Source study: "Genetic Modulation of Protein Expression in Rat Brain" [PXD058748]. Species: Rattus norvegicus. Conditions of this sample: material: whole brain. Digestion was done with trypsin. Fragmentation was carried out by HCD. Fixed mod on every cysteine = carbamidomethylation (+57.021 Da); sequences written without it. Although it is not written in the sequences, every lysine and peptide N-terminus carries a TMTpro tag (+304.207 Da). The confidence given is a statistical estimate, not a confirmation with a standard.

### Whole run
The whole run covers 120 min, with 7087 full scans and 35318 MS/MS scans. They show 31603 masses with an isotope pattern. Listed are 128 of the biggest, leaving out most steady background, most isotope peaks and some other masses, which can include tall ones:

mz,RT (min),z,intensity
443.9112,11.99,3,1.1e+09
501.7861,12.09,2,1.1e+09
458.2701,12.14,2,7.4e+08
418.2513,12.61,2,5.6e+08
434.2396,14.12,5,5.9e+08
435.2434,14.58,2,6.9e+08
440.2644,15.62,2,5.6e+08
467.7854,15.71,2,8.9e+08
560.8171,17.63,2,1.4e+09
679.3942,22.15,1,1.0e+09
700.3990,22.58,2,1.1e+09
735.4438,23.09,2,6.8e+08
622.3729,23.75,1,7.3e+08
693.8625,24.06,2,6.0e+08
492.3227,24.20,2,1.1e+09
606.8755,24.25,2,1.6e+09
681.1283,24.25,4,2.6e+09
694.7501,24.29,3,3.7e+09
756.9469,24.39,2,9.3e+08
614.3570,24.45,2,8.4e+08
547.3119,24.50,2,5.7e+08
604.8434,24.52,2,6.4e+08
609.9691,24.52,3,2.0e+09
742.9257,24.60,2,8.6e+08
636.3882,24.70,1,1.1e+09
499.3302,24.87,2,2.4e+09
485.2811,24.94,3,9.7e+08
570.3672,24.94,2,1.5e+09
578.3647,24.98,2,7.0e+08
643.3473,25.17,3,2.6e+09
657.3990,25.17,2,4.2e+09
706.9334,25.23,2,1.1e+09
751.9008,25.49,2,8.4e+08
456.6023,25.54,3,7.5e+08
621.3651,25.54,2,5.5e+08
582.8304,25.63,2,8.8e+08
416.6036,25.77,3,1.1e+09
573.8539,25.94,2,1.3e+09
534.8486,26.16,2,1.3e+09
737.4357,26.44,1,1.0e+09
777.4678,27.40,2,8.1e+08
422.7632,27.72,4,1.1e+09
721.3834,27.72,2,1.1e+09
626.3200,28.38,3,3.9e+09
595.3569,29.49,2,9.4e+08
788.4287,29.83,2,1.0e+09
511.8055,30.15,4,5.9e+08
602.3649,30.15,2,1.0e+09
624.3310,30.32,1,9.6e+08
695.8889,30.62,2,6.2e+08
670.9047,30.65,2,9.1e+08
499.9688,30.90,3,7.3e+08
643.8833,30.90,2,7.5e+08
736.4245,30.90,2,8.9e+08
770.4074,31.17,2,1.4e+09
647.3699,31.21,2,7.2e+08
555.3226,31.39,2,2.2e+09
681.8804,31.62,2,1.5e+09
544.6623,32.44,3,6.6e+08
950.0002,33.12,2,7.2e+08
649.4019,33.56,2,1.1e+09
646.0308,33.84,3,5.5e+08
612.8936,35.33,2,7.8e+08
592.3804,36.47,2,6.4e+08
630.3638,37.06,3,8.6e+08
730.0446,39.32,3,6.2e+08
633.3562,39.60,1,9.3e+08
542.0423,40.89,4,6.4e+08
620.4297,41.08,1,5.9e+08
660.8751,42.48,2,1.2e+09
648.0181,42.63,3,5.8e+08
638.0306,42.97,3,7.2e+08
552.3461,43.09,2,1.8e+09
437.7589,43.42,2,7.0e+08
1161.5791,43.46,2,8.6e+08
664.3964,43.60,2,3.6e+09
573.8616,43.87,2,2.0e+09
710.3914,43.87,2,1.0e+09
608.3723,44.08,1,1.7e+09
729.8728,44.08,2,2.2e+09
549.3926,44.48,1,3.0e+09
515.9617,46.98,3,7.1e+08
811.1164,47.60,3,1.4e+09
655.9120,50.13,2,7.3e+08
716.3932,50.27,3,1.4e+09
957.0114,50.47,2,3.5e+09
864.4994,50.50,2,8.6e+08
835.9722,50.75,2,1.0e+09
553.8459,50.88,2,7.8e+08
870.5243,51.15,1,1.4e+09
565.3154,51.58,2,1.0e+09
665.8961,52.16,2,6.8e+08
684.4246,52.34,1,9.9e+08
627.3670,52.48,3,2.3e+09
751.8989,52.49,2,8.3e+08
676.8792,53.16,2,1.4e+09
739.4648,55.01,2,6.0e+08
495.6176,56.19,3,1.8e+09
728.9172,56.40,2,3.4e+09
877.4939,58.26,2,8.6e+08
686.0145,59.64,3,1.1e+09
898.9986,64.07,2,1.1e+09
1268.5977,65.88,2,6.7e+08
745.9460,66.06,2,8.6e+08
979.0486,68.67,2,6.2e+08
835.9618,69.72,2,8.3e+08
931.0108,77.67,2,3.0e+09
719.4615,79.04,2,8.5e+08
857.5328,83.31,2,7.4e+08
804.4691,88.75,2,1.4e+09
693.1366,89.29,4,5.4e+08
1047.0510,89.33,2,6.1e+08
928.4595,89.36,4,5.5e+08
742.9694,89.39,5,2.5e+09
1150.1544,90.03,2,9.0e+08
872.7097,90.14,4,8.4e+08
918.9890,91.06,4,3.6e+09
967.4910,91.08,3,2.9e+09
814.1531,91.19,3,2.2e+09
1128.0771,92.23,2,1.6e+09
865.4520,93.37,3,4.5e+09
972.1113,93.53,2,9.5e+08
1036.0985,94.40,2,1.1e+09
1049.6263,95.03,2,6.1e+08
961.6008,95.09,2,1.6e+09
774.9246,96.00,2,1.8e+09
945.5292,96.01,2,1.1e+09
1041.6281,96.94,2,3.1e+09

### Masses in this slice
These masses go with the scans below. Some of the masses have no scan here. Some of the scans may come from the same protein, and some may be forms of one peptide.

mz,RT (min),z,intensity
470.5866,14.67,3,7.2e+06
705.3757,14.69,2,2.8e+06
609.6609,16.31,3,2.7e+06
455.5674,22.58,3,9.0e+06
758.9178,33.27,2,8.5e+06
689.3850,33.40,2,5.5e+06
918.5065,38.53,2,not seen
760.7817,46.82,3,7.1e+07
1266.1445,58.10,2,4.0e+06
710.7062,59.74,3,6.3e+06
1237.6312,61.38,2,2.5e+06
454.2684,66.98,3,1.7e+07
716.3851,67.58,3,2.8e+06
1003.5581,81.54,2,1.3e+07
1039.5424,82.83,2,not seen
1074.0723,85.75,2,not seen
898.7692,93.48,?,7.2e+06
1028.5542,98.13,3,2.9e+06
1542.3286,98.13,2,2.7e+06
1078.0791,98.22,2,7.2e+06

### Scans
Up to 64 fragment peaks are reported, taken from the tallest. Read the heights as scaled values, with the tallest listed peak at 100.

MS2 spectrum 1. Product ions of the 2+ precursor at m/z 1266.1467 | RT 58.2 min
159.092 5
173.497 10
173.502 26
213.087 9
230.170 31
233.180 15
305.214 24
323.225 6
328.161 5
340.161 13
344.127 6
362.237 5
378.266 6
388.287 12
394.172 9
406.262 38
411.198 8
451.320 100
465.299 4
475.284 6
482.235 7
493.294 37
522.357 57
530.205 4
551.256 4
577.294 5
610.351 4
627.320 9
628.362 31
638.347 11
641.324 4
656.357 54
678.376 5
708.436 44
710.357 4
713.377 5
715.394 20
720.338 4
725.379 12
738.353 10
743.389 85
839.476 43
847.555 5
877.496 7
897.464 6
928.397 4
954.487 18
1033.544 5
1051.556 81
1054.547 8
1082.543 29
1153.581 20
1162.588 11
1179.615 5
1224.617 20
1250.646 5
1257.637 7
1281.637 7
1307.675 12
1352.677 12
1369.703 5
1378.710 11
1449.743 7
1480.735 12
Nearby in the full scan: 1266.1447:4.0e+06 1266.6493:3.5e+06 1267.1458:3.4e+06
First choice: TSYSPGGQAAGAQPDMWAK
Certainty: 0.99
Protein: Prickle planar cell polarity protein 2 (Prickle2, A0ABK0LLG8)
Annotated peaks: 451.320 is y1 +K; 522.357 is y2 +A; 708.436 is y3 +W; 839.476 is y4 +M; 1051.556 is y6 +PD; 1179.615 is y7 +Q; 1250.646 is y8 +A; 1307.675 is y9 +G; 1378.710 is y10 +A; 1449.743 is y11 +A; 725.379 is y11++; 406.262 is b1 +T; 493.294 is b2 +S; 656.357 is b3 +Y; 743.389 is b4 +S; 897.464 is b6 +PG; 954.487 is b7 +G; 1082.543 is b8 +Q; 1153.581 is b9 +A; 1224.617 is b10 +A; 1281.637 is b11 +G; 1352.677 is b12 +A; 1480.735 is b13 +Q; 1033.544 is y6-H2O; 1162.588 is y7-NH3; 475.284 is b2-H2O; 638.347 is b3-H2O; 378.266 is a1; 465.299 is a2; 628.362 is a3; 715.394 is a4; 1054.547 is a8; 1257.637 is parent-NH3++; 213.087 is internal-PD; 328.161 is internal-GQAA; 340.161 is internal-PGGQ; 344.127 is internal-PDM; 411.198 is internal-PGGQA; 482.235 is internal-PGGQAA; 530.205 is internal-PDMW; 159.092 is Imm-W; 305.214 is tag ion

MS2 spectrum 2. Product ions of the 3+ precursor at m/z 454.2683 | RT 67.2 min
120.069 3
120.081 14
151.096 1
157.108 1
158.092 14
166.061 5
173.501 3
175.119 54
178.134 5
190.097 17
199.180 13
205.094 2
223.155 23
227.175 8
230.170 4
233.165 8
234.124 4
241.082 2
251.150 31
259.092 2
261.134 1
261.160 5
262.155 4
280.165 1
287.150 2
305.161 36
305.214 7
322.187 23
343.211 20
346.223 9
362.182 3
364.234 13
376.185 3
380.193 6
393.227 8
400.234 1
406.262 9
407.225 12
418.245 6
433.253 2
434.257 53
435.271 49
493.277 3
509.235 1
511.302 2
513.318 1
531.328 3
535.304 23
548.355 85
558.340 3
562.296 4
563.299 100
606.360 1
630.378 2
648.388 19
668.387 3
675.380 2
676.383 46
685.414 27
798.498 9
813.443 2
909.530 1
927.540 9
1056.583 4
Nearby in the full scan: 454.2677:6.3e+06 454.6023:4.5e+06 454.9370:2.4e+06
First choice: EELHLIFR
Certainty: 0.99
Protein: Cyclin-dependent kinase 18 (Cdk18, O35832)
Annotated peaks: 175.119 is y1 +R; 322.187 is y2 +F; 435.271 is y3 +I; 548.355 is y4 +L; 685.414 is y5 +H; 343.211 is y5++; 798.498 is y6 +L; 927.540 is y7 +E; 434.257 is b1 +E; 563.299 is b2 +E; 676.383 is b3 +L; 813.443 is b4 +H; 407.225 is b4++; 157.108 is y1-H2O; 158.092 is y1-NH3; 305.161 is y2-NH3; 418.245 is y3-NH3; 531.328 is y4-NH3; 668.387 is y5-NH3; 909.530 is y7-H2O; 511.302 is b6-H2O++; 406.262 is a1; 535.304 is a2; 648.388 is a3; 199.180 is internal-LI-CO; 223.155 is internal-LH-CO; 227.175 is internal-LI; 233.165 is internal-IF-CO; 251.150 is internal-LH; 261.160 is internal-IF; 362.182 is internal-ELH-H2O; 364.234 is internal-LHL; 380.193 is internal-ELH; 493.277 is internal-ELHL; 120.081 is Imm-F; 305.214 is tag ion

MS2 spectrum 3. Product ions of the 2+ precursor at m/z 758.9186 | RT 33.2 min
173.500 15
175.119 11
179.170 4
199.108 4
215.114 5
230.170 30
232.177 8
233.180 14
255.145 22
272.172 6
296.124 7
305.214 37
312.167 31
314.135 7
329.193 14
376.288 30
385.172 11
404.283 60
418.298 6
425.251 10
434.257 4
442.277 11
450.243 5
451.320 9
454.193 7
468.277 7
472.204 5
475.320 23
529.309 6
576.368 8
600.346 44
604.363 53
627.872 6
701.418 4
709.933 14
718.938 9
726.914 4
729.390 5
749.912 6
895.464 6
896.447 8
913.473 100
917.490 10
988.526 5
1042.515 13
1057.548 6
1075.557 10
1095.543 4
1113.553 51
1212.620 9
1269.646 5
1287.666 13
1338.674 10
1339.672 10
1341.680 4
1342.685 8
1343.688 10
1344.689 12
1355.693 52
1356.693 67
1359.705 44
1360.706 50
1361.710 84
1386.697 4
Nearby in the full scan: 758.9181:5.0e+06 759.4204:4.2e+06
First choice: VAEPSEASLGPR
Certainty: 0.99
Protein: Thioredoxin domain-containing protein 15 (Txndc15, Q5BJT4)
Annotated peaks: 175.119 is y1 +R; 272.172 is y2 +P; 329.193 is y3 +G; 442.277 is y4 +L; 529.309 is y5 +S; 600.346 is y6 +A; 729.390 is y7 +E; 913.473 is y9 +PS; 1042.515 is y10 +E; 1113.553 is y11 +A; 404.283 is b1 +V; 475.320 is b2 +A; 604.363 is b3 +E; 701.418 is b4 +P; 917.490 is b6 +SE; 988.526 is b7 +A; 1075.557 is b8 +S; 255.145 is y2-NH3; 312.167 is y3-NH3; 425.251 is y4-NH3; 895.464 is y9-H2O; 896.447 is y9-NH3; 1095.543 is y11-H2O; 1057.548 is b8-H2O; 376.288 is a1; 576.368 is a3; 749.912 is parent-H2O++; 296.124 is internal-EPS-H2O; 314.135 is internal-EPS; 385.172 is internal-AEPS; 472.204 is internal-PSEAS; 305.214 is tag ion

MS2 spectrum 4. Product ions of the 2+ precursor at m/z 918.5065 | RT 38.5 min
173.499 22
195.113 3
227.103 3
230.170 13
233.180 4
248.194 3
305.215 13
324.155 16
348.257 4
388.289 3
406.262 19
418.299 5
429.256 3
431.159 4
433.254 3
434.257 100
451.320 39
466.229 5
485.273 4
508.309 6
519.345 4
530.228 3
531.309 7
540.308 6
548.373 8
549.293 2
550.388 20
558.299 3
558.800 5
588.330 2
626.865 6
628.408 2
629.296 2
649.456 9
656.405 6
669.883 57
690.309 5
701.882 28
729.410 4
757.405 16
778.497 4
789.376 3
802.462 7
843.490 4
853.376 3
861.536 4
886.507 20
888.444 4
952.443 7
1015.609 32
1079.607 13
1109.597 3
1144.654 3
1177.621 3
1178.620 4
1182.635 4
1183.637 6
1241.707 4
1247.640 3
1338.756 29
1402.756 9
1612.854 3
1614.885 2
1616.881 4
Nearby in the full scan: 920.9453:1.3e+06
First choice: EPPEPGM[Oxidation]EVVK
Certainty: 0.99
Protein: Phosphoribosylformylglycinamidine synthase (Pfas, D4AB17)
Annotated peaks: 451.320 is y1 +K; 550.388 is y2 +V; 649.456 is y3 +V; 778.497 is y4 +E; 1079.607 is y7 +PGM[Oxidation]; 540.308 is y7++; 1402.756 is y10 +PPE; 701.882 is y10++; 434.257 is b1 +E; 531.309 is b2 +P; 757.405 is b4 +PE; 861.536 is y5-CH4SO; 1015.609 is y7-CH4SO; 508.309 is y7-CH4SO++; 1144.654 is y8-CH4SO; 1241.707 is y9-CH4SO; 1338.756 is y10-CH4SO; 669.883 is y10-CH4SO++; 406.262 is a1; 729.410 is a4; 886.507 is parent-CH4SO++; 195.113 is internal-PP; 227.103 is internal-PE; 324.155 is internal-PPE; 431.159 is internal-EPGM[Oxidation]; 530.228 is internal-PGM[Oxidation]EV; 629.296 is internal-PGM[Oxidation]EVV; 305.215 is tag ion

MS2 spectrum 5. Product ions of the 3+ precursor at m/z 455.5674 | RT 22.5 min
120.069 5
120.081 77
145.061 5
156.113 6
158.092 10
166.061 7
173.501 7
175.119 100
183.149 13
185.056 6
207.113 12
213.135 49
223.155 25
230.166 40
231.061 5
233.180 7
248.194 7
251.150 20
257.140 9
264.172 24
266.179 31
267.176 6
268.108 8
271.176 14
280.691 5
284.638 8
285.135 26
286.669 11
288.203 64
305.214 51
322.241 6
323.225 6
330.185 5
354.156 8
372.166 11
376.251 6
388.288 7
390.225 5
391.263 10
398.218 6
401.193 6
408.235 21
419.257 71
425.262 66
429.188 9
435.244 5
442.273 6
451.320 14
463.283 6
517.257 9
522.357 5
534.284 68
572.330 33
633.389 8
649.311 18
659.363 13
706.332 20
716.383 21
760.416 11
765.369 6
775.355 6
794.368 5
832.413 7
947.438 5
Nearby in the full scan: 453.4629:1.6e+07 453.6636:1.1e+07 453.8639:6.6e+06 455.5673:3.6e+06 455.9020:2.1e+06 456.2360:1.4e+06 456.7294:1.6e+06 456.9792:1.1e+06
First choice: NDDGSFHIR
Certainty: 0.99
Protein: Similar to CG31653-PA, isoform CRA_a (Bltp3b, A6IFS5)
Annotated peaks: 175.119 is y1 +R; 288.203 is y2 +I; 425.262 is y3 +H; 213.135 is y3++; 572.330 is y4 +F; 286.669 is y4++; 659.363 is y5 +S; 330.185 is y5++; 716.383 is y6 +G; 419.257 is b1 +N; 534.284 is b2 +D; 649.311 is b3 +D; 706.332 is b4 +G; 158.092 is y1-NH3; 271.176 is y2-NH3; 408.235 is y3-NH3; 517.257 is b2-NH3; 775.355 is b5-H2O; 391.263 is a1; 145.061 is internal-GS; 223.155 is internal-HI-CO; 231.061 is internal-DD; 251.150 is internal-HI; 257.140 is internal-FH-CO; 285.135 is internal-FH; 354.156 is internal-SFH-H2O; 372.166 is internal-SFH; 398.218 is internal-FHI; 429.188 is internal-GSFH; 120.081 is Imm-F; 305.214 is tag ion

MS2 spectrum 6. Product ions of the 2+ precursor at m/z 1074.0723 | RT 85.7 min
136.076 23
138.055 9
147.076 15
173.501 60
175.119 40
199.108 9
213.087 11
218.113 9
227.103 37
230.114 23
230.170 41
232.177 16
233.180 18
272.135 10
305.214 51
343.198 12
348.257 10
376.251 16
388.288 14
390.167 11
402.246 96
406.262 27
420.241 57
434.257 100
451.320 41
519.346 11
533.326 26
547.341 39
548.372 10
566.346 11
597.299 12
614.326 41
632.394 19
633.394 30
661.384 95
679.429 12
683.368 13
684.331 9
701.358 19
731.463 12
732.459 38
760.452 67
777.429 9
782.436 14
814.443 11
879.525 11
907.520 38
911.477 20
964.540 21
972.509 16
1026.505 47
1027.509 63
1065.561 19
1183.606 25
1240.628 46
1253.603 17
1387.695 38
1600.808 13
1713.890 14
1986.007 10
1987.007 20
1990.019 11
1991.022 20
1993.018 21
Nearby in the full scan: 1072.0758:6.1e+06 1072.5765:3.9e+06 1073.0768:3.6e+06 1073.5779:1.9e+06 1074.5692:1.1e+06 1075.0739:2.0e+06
First choice: ELNVFGPNGTLSPDLNR
Certainty: 0.99
Protein: G protein-coupled receptor kinase 5 (Grk5, Q62833)
Annotated peaks: 175.119 is y1 +R; 402.246 is y3 +LN; 614.326 is y5 +PD; 701.358 is y6 +S; 814.443 is y7 +L; 972.509 is y9 +GT; 1183.606 is y11 +PN; 1240.628 is y12 +G; 1387.695 is y13 +F; 1600.808 is y15 +NV; 1713.890 is y16 +L; 434.257 is b1 +E; 547.341 is b2 +L; 661.384 is b3 +N; 760.452 is b4 +V; 907.520 is b5 +F; 964.540 is b6 +G; 272.135 is y2-NH3; 597.299 is y5-NH3; 684.331 is y6-NH3; 406.262 is a1; 519.346 is a2; 633.394 is a3; 732.459 is a4; 879.525 is a5; 1065.561 is parent-NH3++; 213.087 is internal-PD; 305.214 is tag ion

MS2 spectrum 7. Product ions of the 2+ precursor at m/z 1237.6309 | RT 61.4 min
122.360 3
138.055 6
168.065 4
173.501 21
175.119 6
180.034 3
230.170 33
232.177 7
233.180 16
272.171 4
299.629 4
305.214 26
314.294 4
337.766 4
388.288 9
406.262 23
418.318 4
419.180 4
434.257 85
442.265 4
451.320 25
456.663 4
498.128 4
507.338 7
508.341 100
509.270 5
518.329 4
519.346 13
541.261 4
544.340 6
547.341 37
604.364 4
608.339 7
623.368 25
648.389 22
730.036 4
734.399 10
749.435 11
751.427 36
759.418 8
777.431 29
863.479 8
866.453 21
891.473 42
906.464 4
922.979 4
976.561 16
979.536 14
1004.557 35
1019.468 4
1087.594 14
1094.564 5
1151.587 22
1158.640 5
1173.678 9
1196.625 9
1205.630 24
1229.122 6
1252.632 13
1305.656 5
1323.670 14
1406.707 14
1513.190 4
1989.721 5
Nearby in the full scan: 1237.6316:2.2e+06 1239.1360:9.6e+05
First choice: EITENLM[Oxidation]ATGDLDQDGK
Certainty: 0.99
Protein: Lymphocyte cytosolic protein 1 (Lcp1, A0A8I6G984)
Annotated peaks: 451.320 is y1 +K; 508.341 is y2 +G; 623.368 is y3 +D; 751.427 is y4 +Q; 866.453 is y5 +D; 979.536 is y6 +L; 1094.564 is y7 +D; 1252.632 is y9 +TG; 434.257 is b1 +E; 547.341 is b2 +I; 648.389 is b3 +T; 777.431 is b4 +E; 891.473 is b5 +N; 1004.557 is b6 +L; 1151.587 is b7 +M[Oxidation]; 1323.670 is b9 +AT; 734.399 is y4-NH3; 1406.707 is y11-CH4SO; 759.418 is b4-H2O; 1087.594 is b7-CH4SO; 1305.656 is b9-H2O; 406.262 is a1; 519.346 is a2; 749.435 is a4; 863.479 is a5; 976.561 is a6; 1205.630 is parent-CH4SO++; 1229.122 is parent-NH3++; 305.214 is tag ion

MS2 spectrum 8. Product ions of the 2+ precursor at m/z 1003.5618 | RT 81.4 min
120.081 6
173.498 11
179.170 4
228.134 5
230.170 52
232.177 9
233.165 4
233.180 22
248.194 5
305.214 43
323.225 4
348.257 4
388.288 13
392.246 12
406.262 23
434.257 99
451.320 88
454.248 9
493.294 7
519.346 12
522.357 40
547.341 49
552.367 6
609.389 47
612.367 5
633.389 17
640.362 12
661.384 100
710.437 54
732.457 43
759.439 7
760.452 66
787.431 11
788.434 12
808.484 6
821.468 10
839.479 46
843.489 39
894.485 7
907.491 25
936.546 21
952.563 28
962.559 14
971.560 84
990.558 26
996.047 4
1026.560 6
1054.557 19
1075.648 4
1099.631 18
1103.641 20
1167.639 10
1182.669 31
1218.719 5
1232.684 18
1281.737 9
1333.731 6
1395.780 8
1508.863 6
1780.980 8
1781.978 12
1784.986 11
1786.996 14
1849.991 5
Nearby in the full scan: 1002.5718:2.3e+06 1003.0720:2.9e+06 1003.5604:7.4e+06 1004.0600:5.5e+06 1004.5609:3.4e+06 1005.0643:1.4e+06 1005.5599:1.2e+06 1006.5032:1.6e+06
First choice: ELNVM[Oxidation]FIETSAK
Certainty: 0.99
Protein: Ras-related protein Rab-6A (Rab6a, Q9WVB1)
Annotated peaks: 451.320 is y1 +K; 522.357 is y2 +A; 609.389 is y3 +S; 710.437 is y4 +T; 839.479 is y5 +E; 952.563 is y6 +I; 1099.631 is y7 +F; 434.257 is b1 +E; 547.341 is b2 +L; 661.384 is b3 +N; 760.452 is b4 +V; 907.491 is b5 +M[Oxidation]; 1054.557 is b6 +F; 1167.639 is b7 +I; 821.468 is y5-H2O; 1182.669 is y8-CH4SO; 1281.737 is y9-CH4SO; 1395.780 is y10-CH4SO; 1508.863 is y11-CH4SO; 843.489 is b5-CH4SO; 990.558 is b6-CH4SO; 1103.641 is b7-CH4SO; 1232.684 is b8-CH4SO; 1333.731 is b9-CH4SO; 406.262 is a1; 519.346 is a2; 633.389 is a3; 732.457 is a4; 1026.560 is a6; 971.560 is parent-CH4SO++; 228.134 is internal-LN; 120.081 is Imm-F; 305.214 is tag ion

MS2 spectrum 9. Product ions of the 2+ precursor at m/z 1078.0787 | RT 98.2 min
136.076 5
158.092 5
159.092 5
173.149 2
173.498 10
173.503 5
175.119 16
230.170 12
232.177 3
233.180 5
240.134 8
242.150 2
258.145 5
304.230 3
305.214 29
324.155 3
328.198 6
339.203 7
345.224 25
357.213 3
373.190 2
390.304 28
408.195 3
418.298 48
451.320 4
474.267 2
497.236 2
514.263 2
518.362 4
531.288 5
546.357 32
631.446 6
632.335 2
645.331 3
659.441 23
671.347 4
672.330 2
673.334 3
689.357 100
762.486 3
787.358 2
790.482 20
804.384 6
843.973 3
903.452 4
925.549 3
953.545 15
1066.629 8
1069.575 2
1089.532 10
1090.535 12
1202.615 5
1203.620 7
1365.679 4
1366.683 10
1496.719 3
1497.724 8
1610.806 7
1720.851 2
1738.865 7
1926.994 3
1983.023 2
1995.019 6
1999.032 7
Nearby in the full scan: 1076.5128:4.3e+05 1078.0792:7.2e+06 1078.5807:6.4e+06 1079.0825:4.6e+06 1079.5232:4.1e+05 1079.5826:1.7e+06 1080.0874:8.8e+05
First choice: IQLMYIWVDGTGEGLR
Certainty: 0.99
Protein: Glutamine synthetase (Glul, P09606)
Annotated peaks: 175.119 is y1 +R; 345.224 is y3 +GL; 474.267 is y4 +E; 531.288 is y5 +G; 632.335 is y6 +T; 689.357 is y7 +G; 804.384 is y8 +D; 903.452 is y9 +V; 1089.532 is y10 +W; 1202.615 is y11 +I; 1365.679 is y12 +Y; 1496.719 is y13 +M; 418.298 is b1 +I; 546.357 is b2 +Q; 659.441 is b3 +L; 790.482 is b4 +M; 953.545 is b5 +Y; 1066.629 is b6 +I; 158.092 is y1-NH3; 328.198 is y3-NH3; 514.263 is y5-NH3; 671.347 is y7-H2O; 672.330 is y7-NH3; 787.358 is y8-NH3; 390.304 is a1; 518.362 is a2; 631.446 is a3; 762.486 is a4; 925.549 is a5; 1069.575 is parent-NH3++; 242.150 is internal-QL; 373.190 is internal-QLM; 408.195 is internal-LMY; 136.076 is Imm-Y; 159.092 is Imm-W; 305.214 is tag ion; 1090.535 is y10 13C; 1203.620 is y11 13C

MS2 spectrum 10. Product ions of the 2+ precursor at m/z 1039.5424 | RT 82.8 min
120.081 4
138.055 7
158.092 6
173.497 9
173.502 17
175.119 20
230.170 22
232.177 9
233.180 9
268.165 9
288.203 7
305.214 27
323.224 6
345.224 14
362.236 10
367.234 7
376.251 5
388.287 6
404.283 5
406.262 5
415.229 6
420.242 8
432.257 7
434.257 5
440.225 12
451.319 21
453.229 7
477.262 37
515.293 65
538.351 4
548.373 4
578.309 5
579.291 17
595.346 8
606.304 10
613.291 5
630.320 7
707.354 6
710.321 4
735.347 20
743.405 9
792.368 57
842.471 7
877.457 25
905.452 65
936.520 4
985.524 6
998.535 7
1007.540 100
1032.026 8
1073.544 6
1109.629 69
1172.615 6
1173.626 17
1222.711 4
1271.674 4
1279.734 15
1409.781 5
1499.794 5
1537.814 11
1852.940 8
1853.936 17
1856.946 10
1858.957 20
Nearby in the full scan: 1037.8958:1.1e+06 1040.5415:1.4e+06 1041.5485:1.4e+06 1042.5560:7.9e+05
First choice: GDEEGIPAVVIDM[Oxidation]SGLR
Certainty: 0.99
Protein: Lymphocyte cytosolic protein 1 (Lcp1, A0A8I6G984)
Annotated peaks: 175.119 is y1 +R; 288.203 is y2 +L; 345.224 is y3 +G; 432.257 is y4 +S; 579.291 is y5 +M[Oxidation]; 1173.626 is y11; 362.236 is b1 +G; 477.262 is b2 +D; 606.304 is b3 +E; 735.347 is b4 +E; 792.368 is b5 +G; 905.452 is b6 +I; 1073.544 is b8 +PA; 1172.615 is b9 +V; 1271.674 is b10 +V; 1499.794 is b12 +ID; 158.092 is y1-NH3; 415.229 is y4-NH3; 515.293 is y5-CH4SO; 630.320 is y6-CH4SO; 743.405 is y7-CH4SO; 842.471 is y8-CH4SO; 1109.629 is y11-CH4SO; 1222.711 is y12-CH4SO; 1279.734 is y13-CH4SO; 1537.814 is y15-CH4SO; 578.309 is a3; 707.354 is a4; 877.457 is a6; 1007.540 is parent-CH4SO++; 268.165 is internal-GIP; 367.234 is internal-PAVV; 595.346 is internal-PAVVID; 305.214 is tag ion

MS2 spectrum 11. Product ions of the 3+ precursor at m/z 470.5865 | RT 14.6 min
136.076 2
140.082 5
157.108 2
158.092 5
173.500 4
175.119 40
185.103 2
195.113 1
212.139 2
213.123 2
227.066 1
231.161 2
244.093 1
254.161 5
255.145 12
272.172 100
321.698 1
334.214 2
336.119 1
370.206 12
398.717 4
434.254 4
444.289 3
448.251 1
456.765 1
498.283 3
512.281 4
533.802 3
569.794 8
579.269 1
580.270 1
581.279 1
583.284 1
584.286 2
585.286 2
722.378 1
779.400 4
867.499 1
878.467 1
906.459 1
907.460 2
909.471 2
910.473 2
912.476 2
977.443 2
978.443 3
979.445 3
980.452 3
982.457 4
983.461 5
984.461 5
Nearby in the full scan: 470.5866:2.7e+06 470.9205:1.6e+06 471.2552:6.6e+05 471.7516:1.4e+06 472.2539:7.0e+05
First choice: RYDGVQDPR
Certainty: 0.99
Protein: Membrane-associated progesterone receptor component 1 (Pgrmc1, P70580)
Annotated peaks: 175.119 is y1 +R; 272.172 is y2 +P; 231.161 is b1++ +R; 370.206 is b3++ +YD; 398.717 is b4++ +G; 448.251 is b5++ +V; 512.281 is b6++ +Q; 569.794 is b7++ +D; 157.108 is y1-H2O; 158.092 is y1-NH3; 254.161 is y2-H2O; 255.145 is y2-NH3; 722.378 is b3-NH3; 779.400 is b4-NH3; 878.467 is b5-NH3; 244.093 is internal-QD; 336.119 is internal-YDG; 136.076 is Imm-Y

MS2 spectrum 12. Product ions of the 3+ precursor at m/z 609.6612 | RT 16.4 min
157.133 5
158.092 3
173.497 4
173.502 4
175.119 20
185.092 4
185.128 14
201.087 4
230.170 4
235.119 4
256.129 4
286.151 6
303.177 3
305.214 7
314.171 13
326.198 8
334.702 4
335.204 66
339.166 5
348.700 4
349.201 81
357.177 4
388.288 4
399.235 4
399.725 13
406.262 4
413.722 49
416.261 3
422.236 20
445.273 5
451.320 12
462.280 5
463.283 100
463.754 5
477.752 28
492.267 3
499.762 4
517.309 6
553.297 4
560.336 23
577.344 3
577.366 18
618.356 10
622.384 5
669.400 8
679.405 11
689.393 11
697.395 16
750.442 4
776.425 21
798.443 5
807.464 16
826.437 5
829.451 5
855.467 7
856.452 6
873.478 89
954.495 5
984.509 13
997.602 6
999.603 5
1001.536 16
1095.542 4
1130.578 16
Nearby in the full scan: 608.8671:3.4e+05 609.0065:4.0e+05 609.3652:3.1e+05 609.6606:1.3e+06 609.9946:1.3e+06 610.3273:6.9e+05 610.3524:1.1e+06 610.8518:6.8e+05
First choice: TGPHEQPSATTLQR
Certainty: 0.99
Protein: MTSS I-BAR domain containing 2 (Mtss2, D4A3S6)
Annotated peaks: 175.119 is y1 +R; 303.177 is y2 +Q; 416.261 is y3 +L; 517.309 is y4 +T; 618.356 is y5 +T; 689.393 is y6 +A; 776.425 is y7 +S; 873.478 is y8 +P; 1001.536 is y9 +Q; 1130.578 is y10 +E; 406.262 is b1 +T; 463.283 is b2 +G; 560.336 is b3 +P; 697.395 is b4 +H; 349.201 is b4++; 826.437 is b5 +E; 413.722 is b5++; 954.495 is b6 +Q; 477.752 is b6++; 158.092 is y1-NH3; 286.151 is y2-NH3; 399.235 is y3-NH3; 855.467 is y8-H2O; 856.452 is y8-NH3; 984.509 is y9-NH3; 492.267 is y9-H2O++; 445.273 is b2-H2O; 669.400 is a4; 798.443 is a5; 185.092 is internal-PS; 235.119 is internal-PH; 256.129 is internal-PSA; 357.177 is internal-PSAT; 305.214 is tag ion

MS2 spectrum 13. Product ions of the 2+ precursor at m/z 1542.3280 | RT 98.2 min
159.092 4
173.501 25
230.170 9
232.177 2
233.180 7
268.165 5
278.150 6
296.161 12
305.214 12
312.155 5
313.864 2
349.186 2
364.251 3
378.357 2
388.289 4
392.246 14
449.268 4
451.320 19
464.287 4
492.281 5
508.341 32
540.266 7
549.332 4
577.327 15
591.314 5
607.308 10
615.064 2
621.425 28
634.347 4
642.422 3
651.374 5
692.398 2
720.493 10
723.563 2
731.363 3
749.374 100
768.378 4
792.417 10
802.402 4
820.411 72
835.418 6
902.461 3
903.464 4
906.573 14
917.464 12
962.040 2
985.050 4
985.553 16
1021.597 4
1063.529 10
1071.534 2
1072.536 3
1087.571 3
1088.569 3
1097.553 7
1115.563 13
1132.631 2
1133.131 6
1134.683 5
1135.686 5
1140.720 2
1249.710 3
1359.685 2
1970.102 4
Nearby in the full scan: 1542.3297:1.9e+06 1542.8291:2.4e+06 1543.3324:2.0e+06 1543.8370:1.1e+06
First choice: SGQGDAPPTPPTPVDLDLDWVLGK
Certainty: 0.99
Protein: Phosphoribosylformylglycinamidine synthase (Pfas, D4AB17)
Annotated peaks: 451.320 is y1 +K; 508.341 is y2 +G; 621.425 is y3 +L; 720.493 is y4 +V; 906.573 is y5 +W; 1021.597 is y6 +D; 1134.683 is y7 +L; 1249.710 is y8 +D; 985.050 is y15++; 1132.631 is y18++ +PPT; 392.246 is b1 +S; 449.268 is b2 +G; 577.327 is b3 +Q; 634.347 is b4 +G; 749.374 is b5 +D; 820.411 is b6 +A; 917.464 is b7 +P; 1115.563 is b9 +PT; 731.363 is b5-H2O; 802.402 is b6-H2O; 1097.553 is b9-H2O; 364.251 is a1; 549.332 is a3; 792.417 is a6; 1087.571 is a9; 278.150 is internal-PPT-H2O; 296.161 is internal-PPT; 312.155 is internal-PVD; 492.281 is internal-PPTPV; 540.266 is internal-PVDLD; 591.314 is internal-PPTPPT; 607.308 is internal-PPTPVD; 159.092 is Imm-W; 305.214 is tag ion; 1088.569 is a9 13C; 1133.131 is y18++ 13C; 1135.686 is y7 13C

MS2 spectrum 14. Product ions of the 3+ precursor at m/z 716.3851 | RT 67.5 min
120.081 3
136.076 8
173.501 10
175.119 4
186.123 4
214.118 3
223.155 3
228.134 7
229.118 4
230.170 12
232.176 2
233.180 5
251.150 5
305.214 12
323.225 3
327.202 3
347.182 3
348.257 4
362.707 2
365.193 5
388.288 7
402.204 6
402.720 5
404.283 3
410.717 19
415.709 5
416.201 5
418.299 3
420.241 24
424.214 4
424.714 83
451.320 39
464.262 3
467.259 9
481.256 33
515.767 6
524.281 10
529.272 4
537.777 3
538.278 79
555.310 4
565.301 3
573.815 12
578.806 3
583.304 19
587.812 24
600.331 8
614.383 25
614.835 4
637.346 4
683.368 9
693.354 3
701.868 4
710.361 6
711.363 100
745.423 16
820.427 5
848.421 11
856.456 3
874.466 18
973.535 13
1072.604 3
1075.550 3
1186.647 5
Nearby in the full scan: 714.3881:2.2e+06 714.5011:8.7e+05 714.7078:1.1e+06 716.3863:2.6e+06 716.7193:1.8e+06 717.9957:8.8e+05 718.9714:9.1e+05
First choice: DYQHLNVVEMYK
Certainty: 0.99
Protein: non-specific serine/threonine protein kinase (Pak6, A0ABK0LCF1)
Annotated peaks: 451.320 is y1 +K; 614.383 is y2 +Y; 745.423 is y3 +M; 874.466 is y4 +E; 973.535 is y5 +V; 1072.604 is y6 +V; 1186.647 is y7 +N; 420.241 is b1 +D; 583.304 is b2 +Y; 711.363 is b3 +Q; 848.421 is b4 +H; 424.714 is b4++; 481.256 is b5++ +L; 1075.550 is b6 +N; 538.278 is b6++; 587.812 is b7++ +V; 637.346 is b8++ +V; 701.868 is b9++ +E; 856.456 is y4-H2O; 693.354 is b3-H2O; 415.709 is b4-H2O++; 416.201 is b4-NH3++; 529.272 is b6-H2O++; 578.806 is b7-H2O++; 555.310 is a2; 683.368 is a3; 820.427 is a4; 186.123 is internal-NV-CO; 214.118 is internal-NV; 223.155 is internal-HL-CO; 228.134 is internal-LN; 229.118 is internal-VE; 251.150 is internal-HL; 327.202 is internal-LNV; 365.193 is internal-HLN; 464.262 is internal-HLNV; 136.076 is Imm-Y; 305.214 is tag ion

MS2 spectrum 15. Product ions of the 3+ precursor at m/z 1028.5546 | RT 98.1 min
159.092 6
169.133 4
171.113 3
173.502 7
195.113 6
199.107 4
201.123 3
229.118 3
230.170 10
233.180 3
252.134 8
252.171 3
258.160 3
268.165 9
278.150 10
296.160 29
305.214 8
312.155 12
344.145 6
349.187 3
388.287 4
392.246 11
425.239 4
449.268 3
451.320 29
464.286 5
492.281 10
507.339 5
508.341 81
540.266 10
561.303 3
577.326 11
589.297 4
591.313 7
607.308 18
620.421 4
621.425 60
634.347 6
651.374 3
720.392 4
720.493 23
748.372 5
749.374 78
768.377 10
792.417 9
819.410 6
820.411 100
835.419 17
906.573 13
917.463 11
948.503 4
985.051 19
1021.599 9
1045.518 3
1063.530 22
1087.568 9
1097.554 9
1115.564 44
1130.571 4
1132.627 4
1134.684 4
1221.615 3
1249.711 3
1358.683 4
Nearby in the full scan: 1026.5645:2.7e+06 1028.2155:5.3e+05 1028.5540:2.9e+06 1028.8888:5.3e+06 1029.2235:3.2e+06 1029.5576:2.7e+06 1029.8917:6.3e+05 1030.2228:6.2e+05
Same neutral mass as scan 13, in a different charge state and at about the same time. Recurring here: scan 13's y3, y4, y5, y6, y7, y8, y15++ and y18++.
First choice: SGQGDAPPTPPTPVDLDLDWVLGK
Certainty: 0.99
Protein: Phosphoribosylformylglycinamidine synthase (Pfas, D4AB17)
Annotated peaks: 451.320 is y1 +K; 508.341 is y2 +G; 621.425 is y3 +L; 720.493 is y4 +V; 906.573 is y5 +W; 1021.599 is y6 +D; 1134.684 is y7 +L; 1249.711 is y8 +D; 985.051 is y15++; 1132.627 is y18++ +PPT; 392.246 is b1 +S; 449.268 is b2 +G; 577.326 is b3 +Q; 634.347 is b4 +G; 749.374 is b5 +D; 820.411 is b6 +A; 917.463 is b7 +P; 1115.564 is b9 +PT; 1097.554 is b9-H2O; 792.417 is a6; 1087.568 is a9; 171.113 is internal-LG; 195.113 is internal-PP; 199.107 is internal-PT; 201.123 is internal-DL-CO; 229.118 is internal-DL; 278.150 is internal-PPT-H2O; 296.160 is internal-PPT; 312.155 is internal-PVD; 344.145 is internal-DLD; 425.239 is internal-PVDL; 492.281 is internal-PPTPV; 540.266 is internal-PVDLD; 591.313 is internal-PPTPPT; 607.308 is internal-PPTPVD; 159.092 is Imm-W; 305.214 is tag ion

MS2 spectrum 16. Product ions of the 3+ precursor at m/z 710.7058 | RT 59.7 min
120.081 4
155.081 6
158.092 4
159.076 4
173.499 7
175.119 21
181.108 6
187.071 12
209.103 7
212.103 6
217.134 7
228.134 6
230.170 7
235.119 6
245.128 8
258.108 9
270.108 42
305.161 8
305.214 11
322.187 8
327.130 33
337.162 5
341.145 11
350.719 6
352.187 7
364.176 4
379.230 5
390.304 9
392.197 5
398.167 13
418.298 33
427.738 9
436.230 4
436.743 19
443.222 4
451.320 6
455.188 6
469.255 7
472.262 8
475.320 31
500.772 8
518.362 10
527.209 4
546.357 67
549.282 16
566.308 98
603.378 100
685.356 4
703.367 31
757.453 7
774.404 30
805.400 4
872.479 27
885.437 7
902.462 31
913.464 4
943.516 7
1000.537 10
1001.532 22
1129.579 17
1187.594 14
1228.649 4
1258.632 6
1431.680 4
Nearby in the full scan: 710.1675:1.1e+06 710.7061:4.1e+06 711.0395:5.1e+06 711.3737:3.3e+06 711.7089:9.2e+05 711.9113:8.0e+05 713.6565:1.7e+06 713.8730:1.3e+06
First choice: LGAGPGDAGEVQAHPFFR
Certainty: 0.99
Protein: Ribosomal protein S6 kinase beta-1 (Rps6kb1, P67999)
Annotated peaks: 175.119 is y1 +R; 322.187 is y2 +F; 469.255 is y3 +F; 566.308 is y4 +P; 703.367 is y5 +H; 352.187 is y5++; 774.404 is y6 +A; 902.462 is y7 +Q; 1001.532 is y8 +V; 1187.594 is y10 +GE; 1258.632 is y11 +A; 418.298 is b1 +L; 475.320 is b2 +G; 546.357 is b3 +A; 603.378 is b4 +G; 757.453 is b6 +PG; 872.479 is b7 +D; 943.516 is b8 +A; 1000.537 is b9 +G; 1129.579 is b10 +E; 1228.649 is b11 +V; 158.092 is y1-NH3; 305.161 is y2-NH3; 549.282 is y4-NH3; 885.437 is y7-NH3; 443.222 is y7-NH3++; 390.304 is a1; 518.362 is a3; 155.081 is internal-GP; 159.076 is internal-DA-CO; 181.108 is internal-AH-CO; 187.071 is internal-DA; 209.103 is internal-AH; 212.103 is internal-GPG; 217.134 is internal-PF-CO; 228.134 is internal-VQ; 235.119 is internal-HP; 245.128 is internal-PF; 258.108 is internal-AGE; 270.108 is internal-PGD; 327.130 is internal-GPGD; 337.162 is internal-QAH; 341.145 is internal-PGDA; 392.197 is internal-PFF; 398.167 is internal-PGDAG; 436.230 is internal-VQAH; 527.209 is internal-PGDAGE; 120.081 is Imm-F; 305.214 is tag ion

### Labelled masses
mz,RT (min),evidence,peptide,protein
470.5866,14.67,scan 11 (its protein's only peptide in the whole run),RYDGVQDPR,Pgrmc1 (rests on one peptide)
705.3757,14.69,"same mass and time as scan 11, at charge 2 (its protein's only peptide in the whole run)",RYDGVQDPR,Pgrmc1 (rests on one peptide)
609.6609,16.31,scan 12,TGPHEQPSATTLQR,Mtss2
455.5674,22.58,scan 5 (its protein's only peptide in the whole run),NDDGSFHIR,Bltp3b (rests on one peptide)
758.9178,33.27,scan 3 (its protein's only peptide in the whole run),VAEPSEASLGPR,Txndc15 (rests on one peptide)
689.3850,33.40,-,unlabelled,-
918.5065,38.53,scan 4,EPPEPGM[Oxidation]EVVK,Pfas
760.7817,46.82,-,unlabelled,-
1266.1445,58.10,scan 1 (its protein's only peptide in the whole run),TSYSPGGQAAGAQPDMWAK,Prickle2 (rests on one peptide)
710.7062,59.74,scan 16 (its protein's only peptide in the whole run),LGAGPGDAGEVQAHPFFR,Rps6kb1 (rests on one peptide)
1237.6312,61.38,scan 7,EITENLM[Oxidation]ATGDLDQDGK,Lcp1
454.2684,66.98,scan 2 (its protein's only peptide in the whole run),EELHLIFR,Cdk18 (rests on one peptide)
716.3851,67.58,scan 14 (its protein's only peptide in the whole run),DYQHLNVVEMYK,Pak6 (rests on one peptide)
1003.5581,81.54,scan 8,ELNVM[Oxidation]FIETSAK,Rab6a
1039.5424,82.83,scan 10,GDEEGIPAVVIDM[Oxidation]SGLR,Lcp1
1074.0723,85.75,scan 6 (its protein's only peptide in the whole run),ELNVFGPNGTLSPDLNR,Grk5 (rests on one peptide)
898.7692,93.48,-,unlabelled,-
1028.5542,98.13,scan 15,SGQGDAPPTPPTPVDLDLDWVLGK,Pfas
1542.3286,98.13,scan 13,SGQGDAPPTPPTPVDLDLDWVLGK,Pfas
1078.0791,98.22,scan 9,IQLMYIWVDGTGEGLR,Glul

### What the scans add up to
- Scans 4, 13 and 15: 2 peptides of Phosphoribosylformylglycinamidine synthase (Pfas, D4AB17). These scans cover residues 441-451 and 611-634 of its 1337 residues.
- Scans 7 and 10: 2 peptides of Lymphocyte cytosolic protein 1 (Lcp1, A0A8I6G984). These scans cover residues 144-160 and 402-418 of its 719 residues.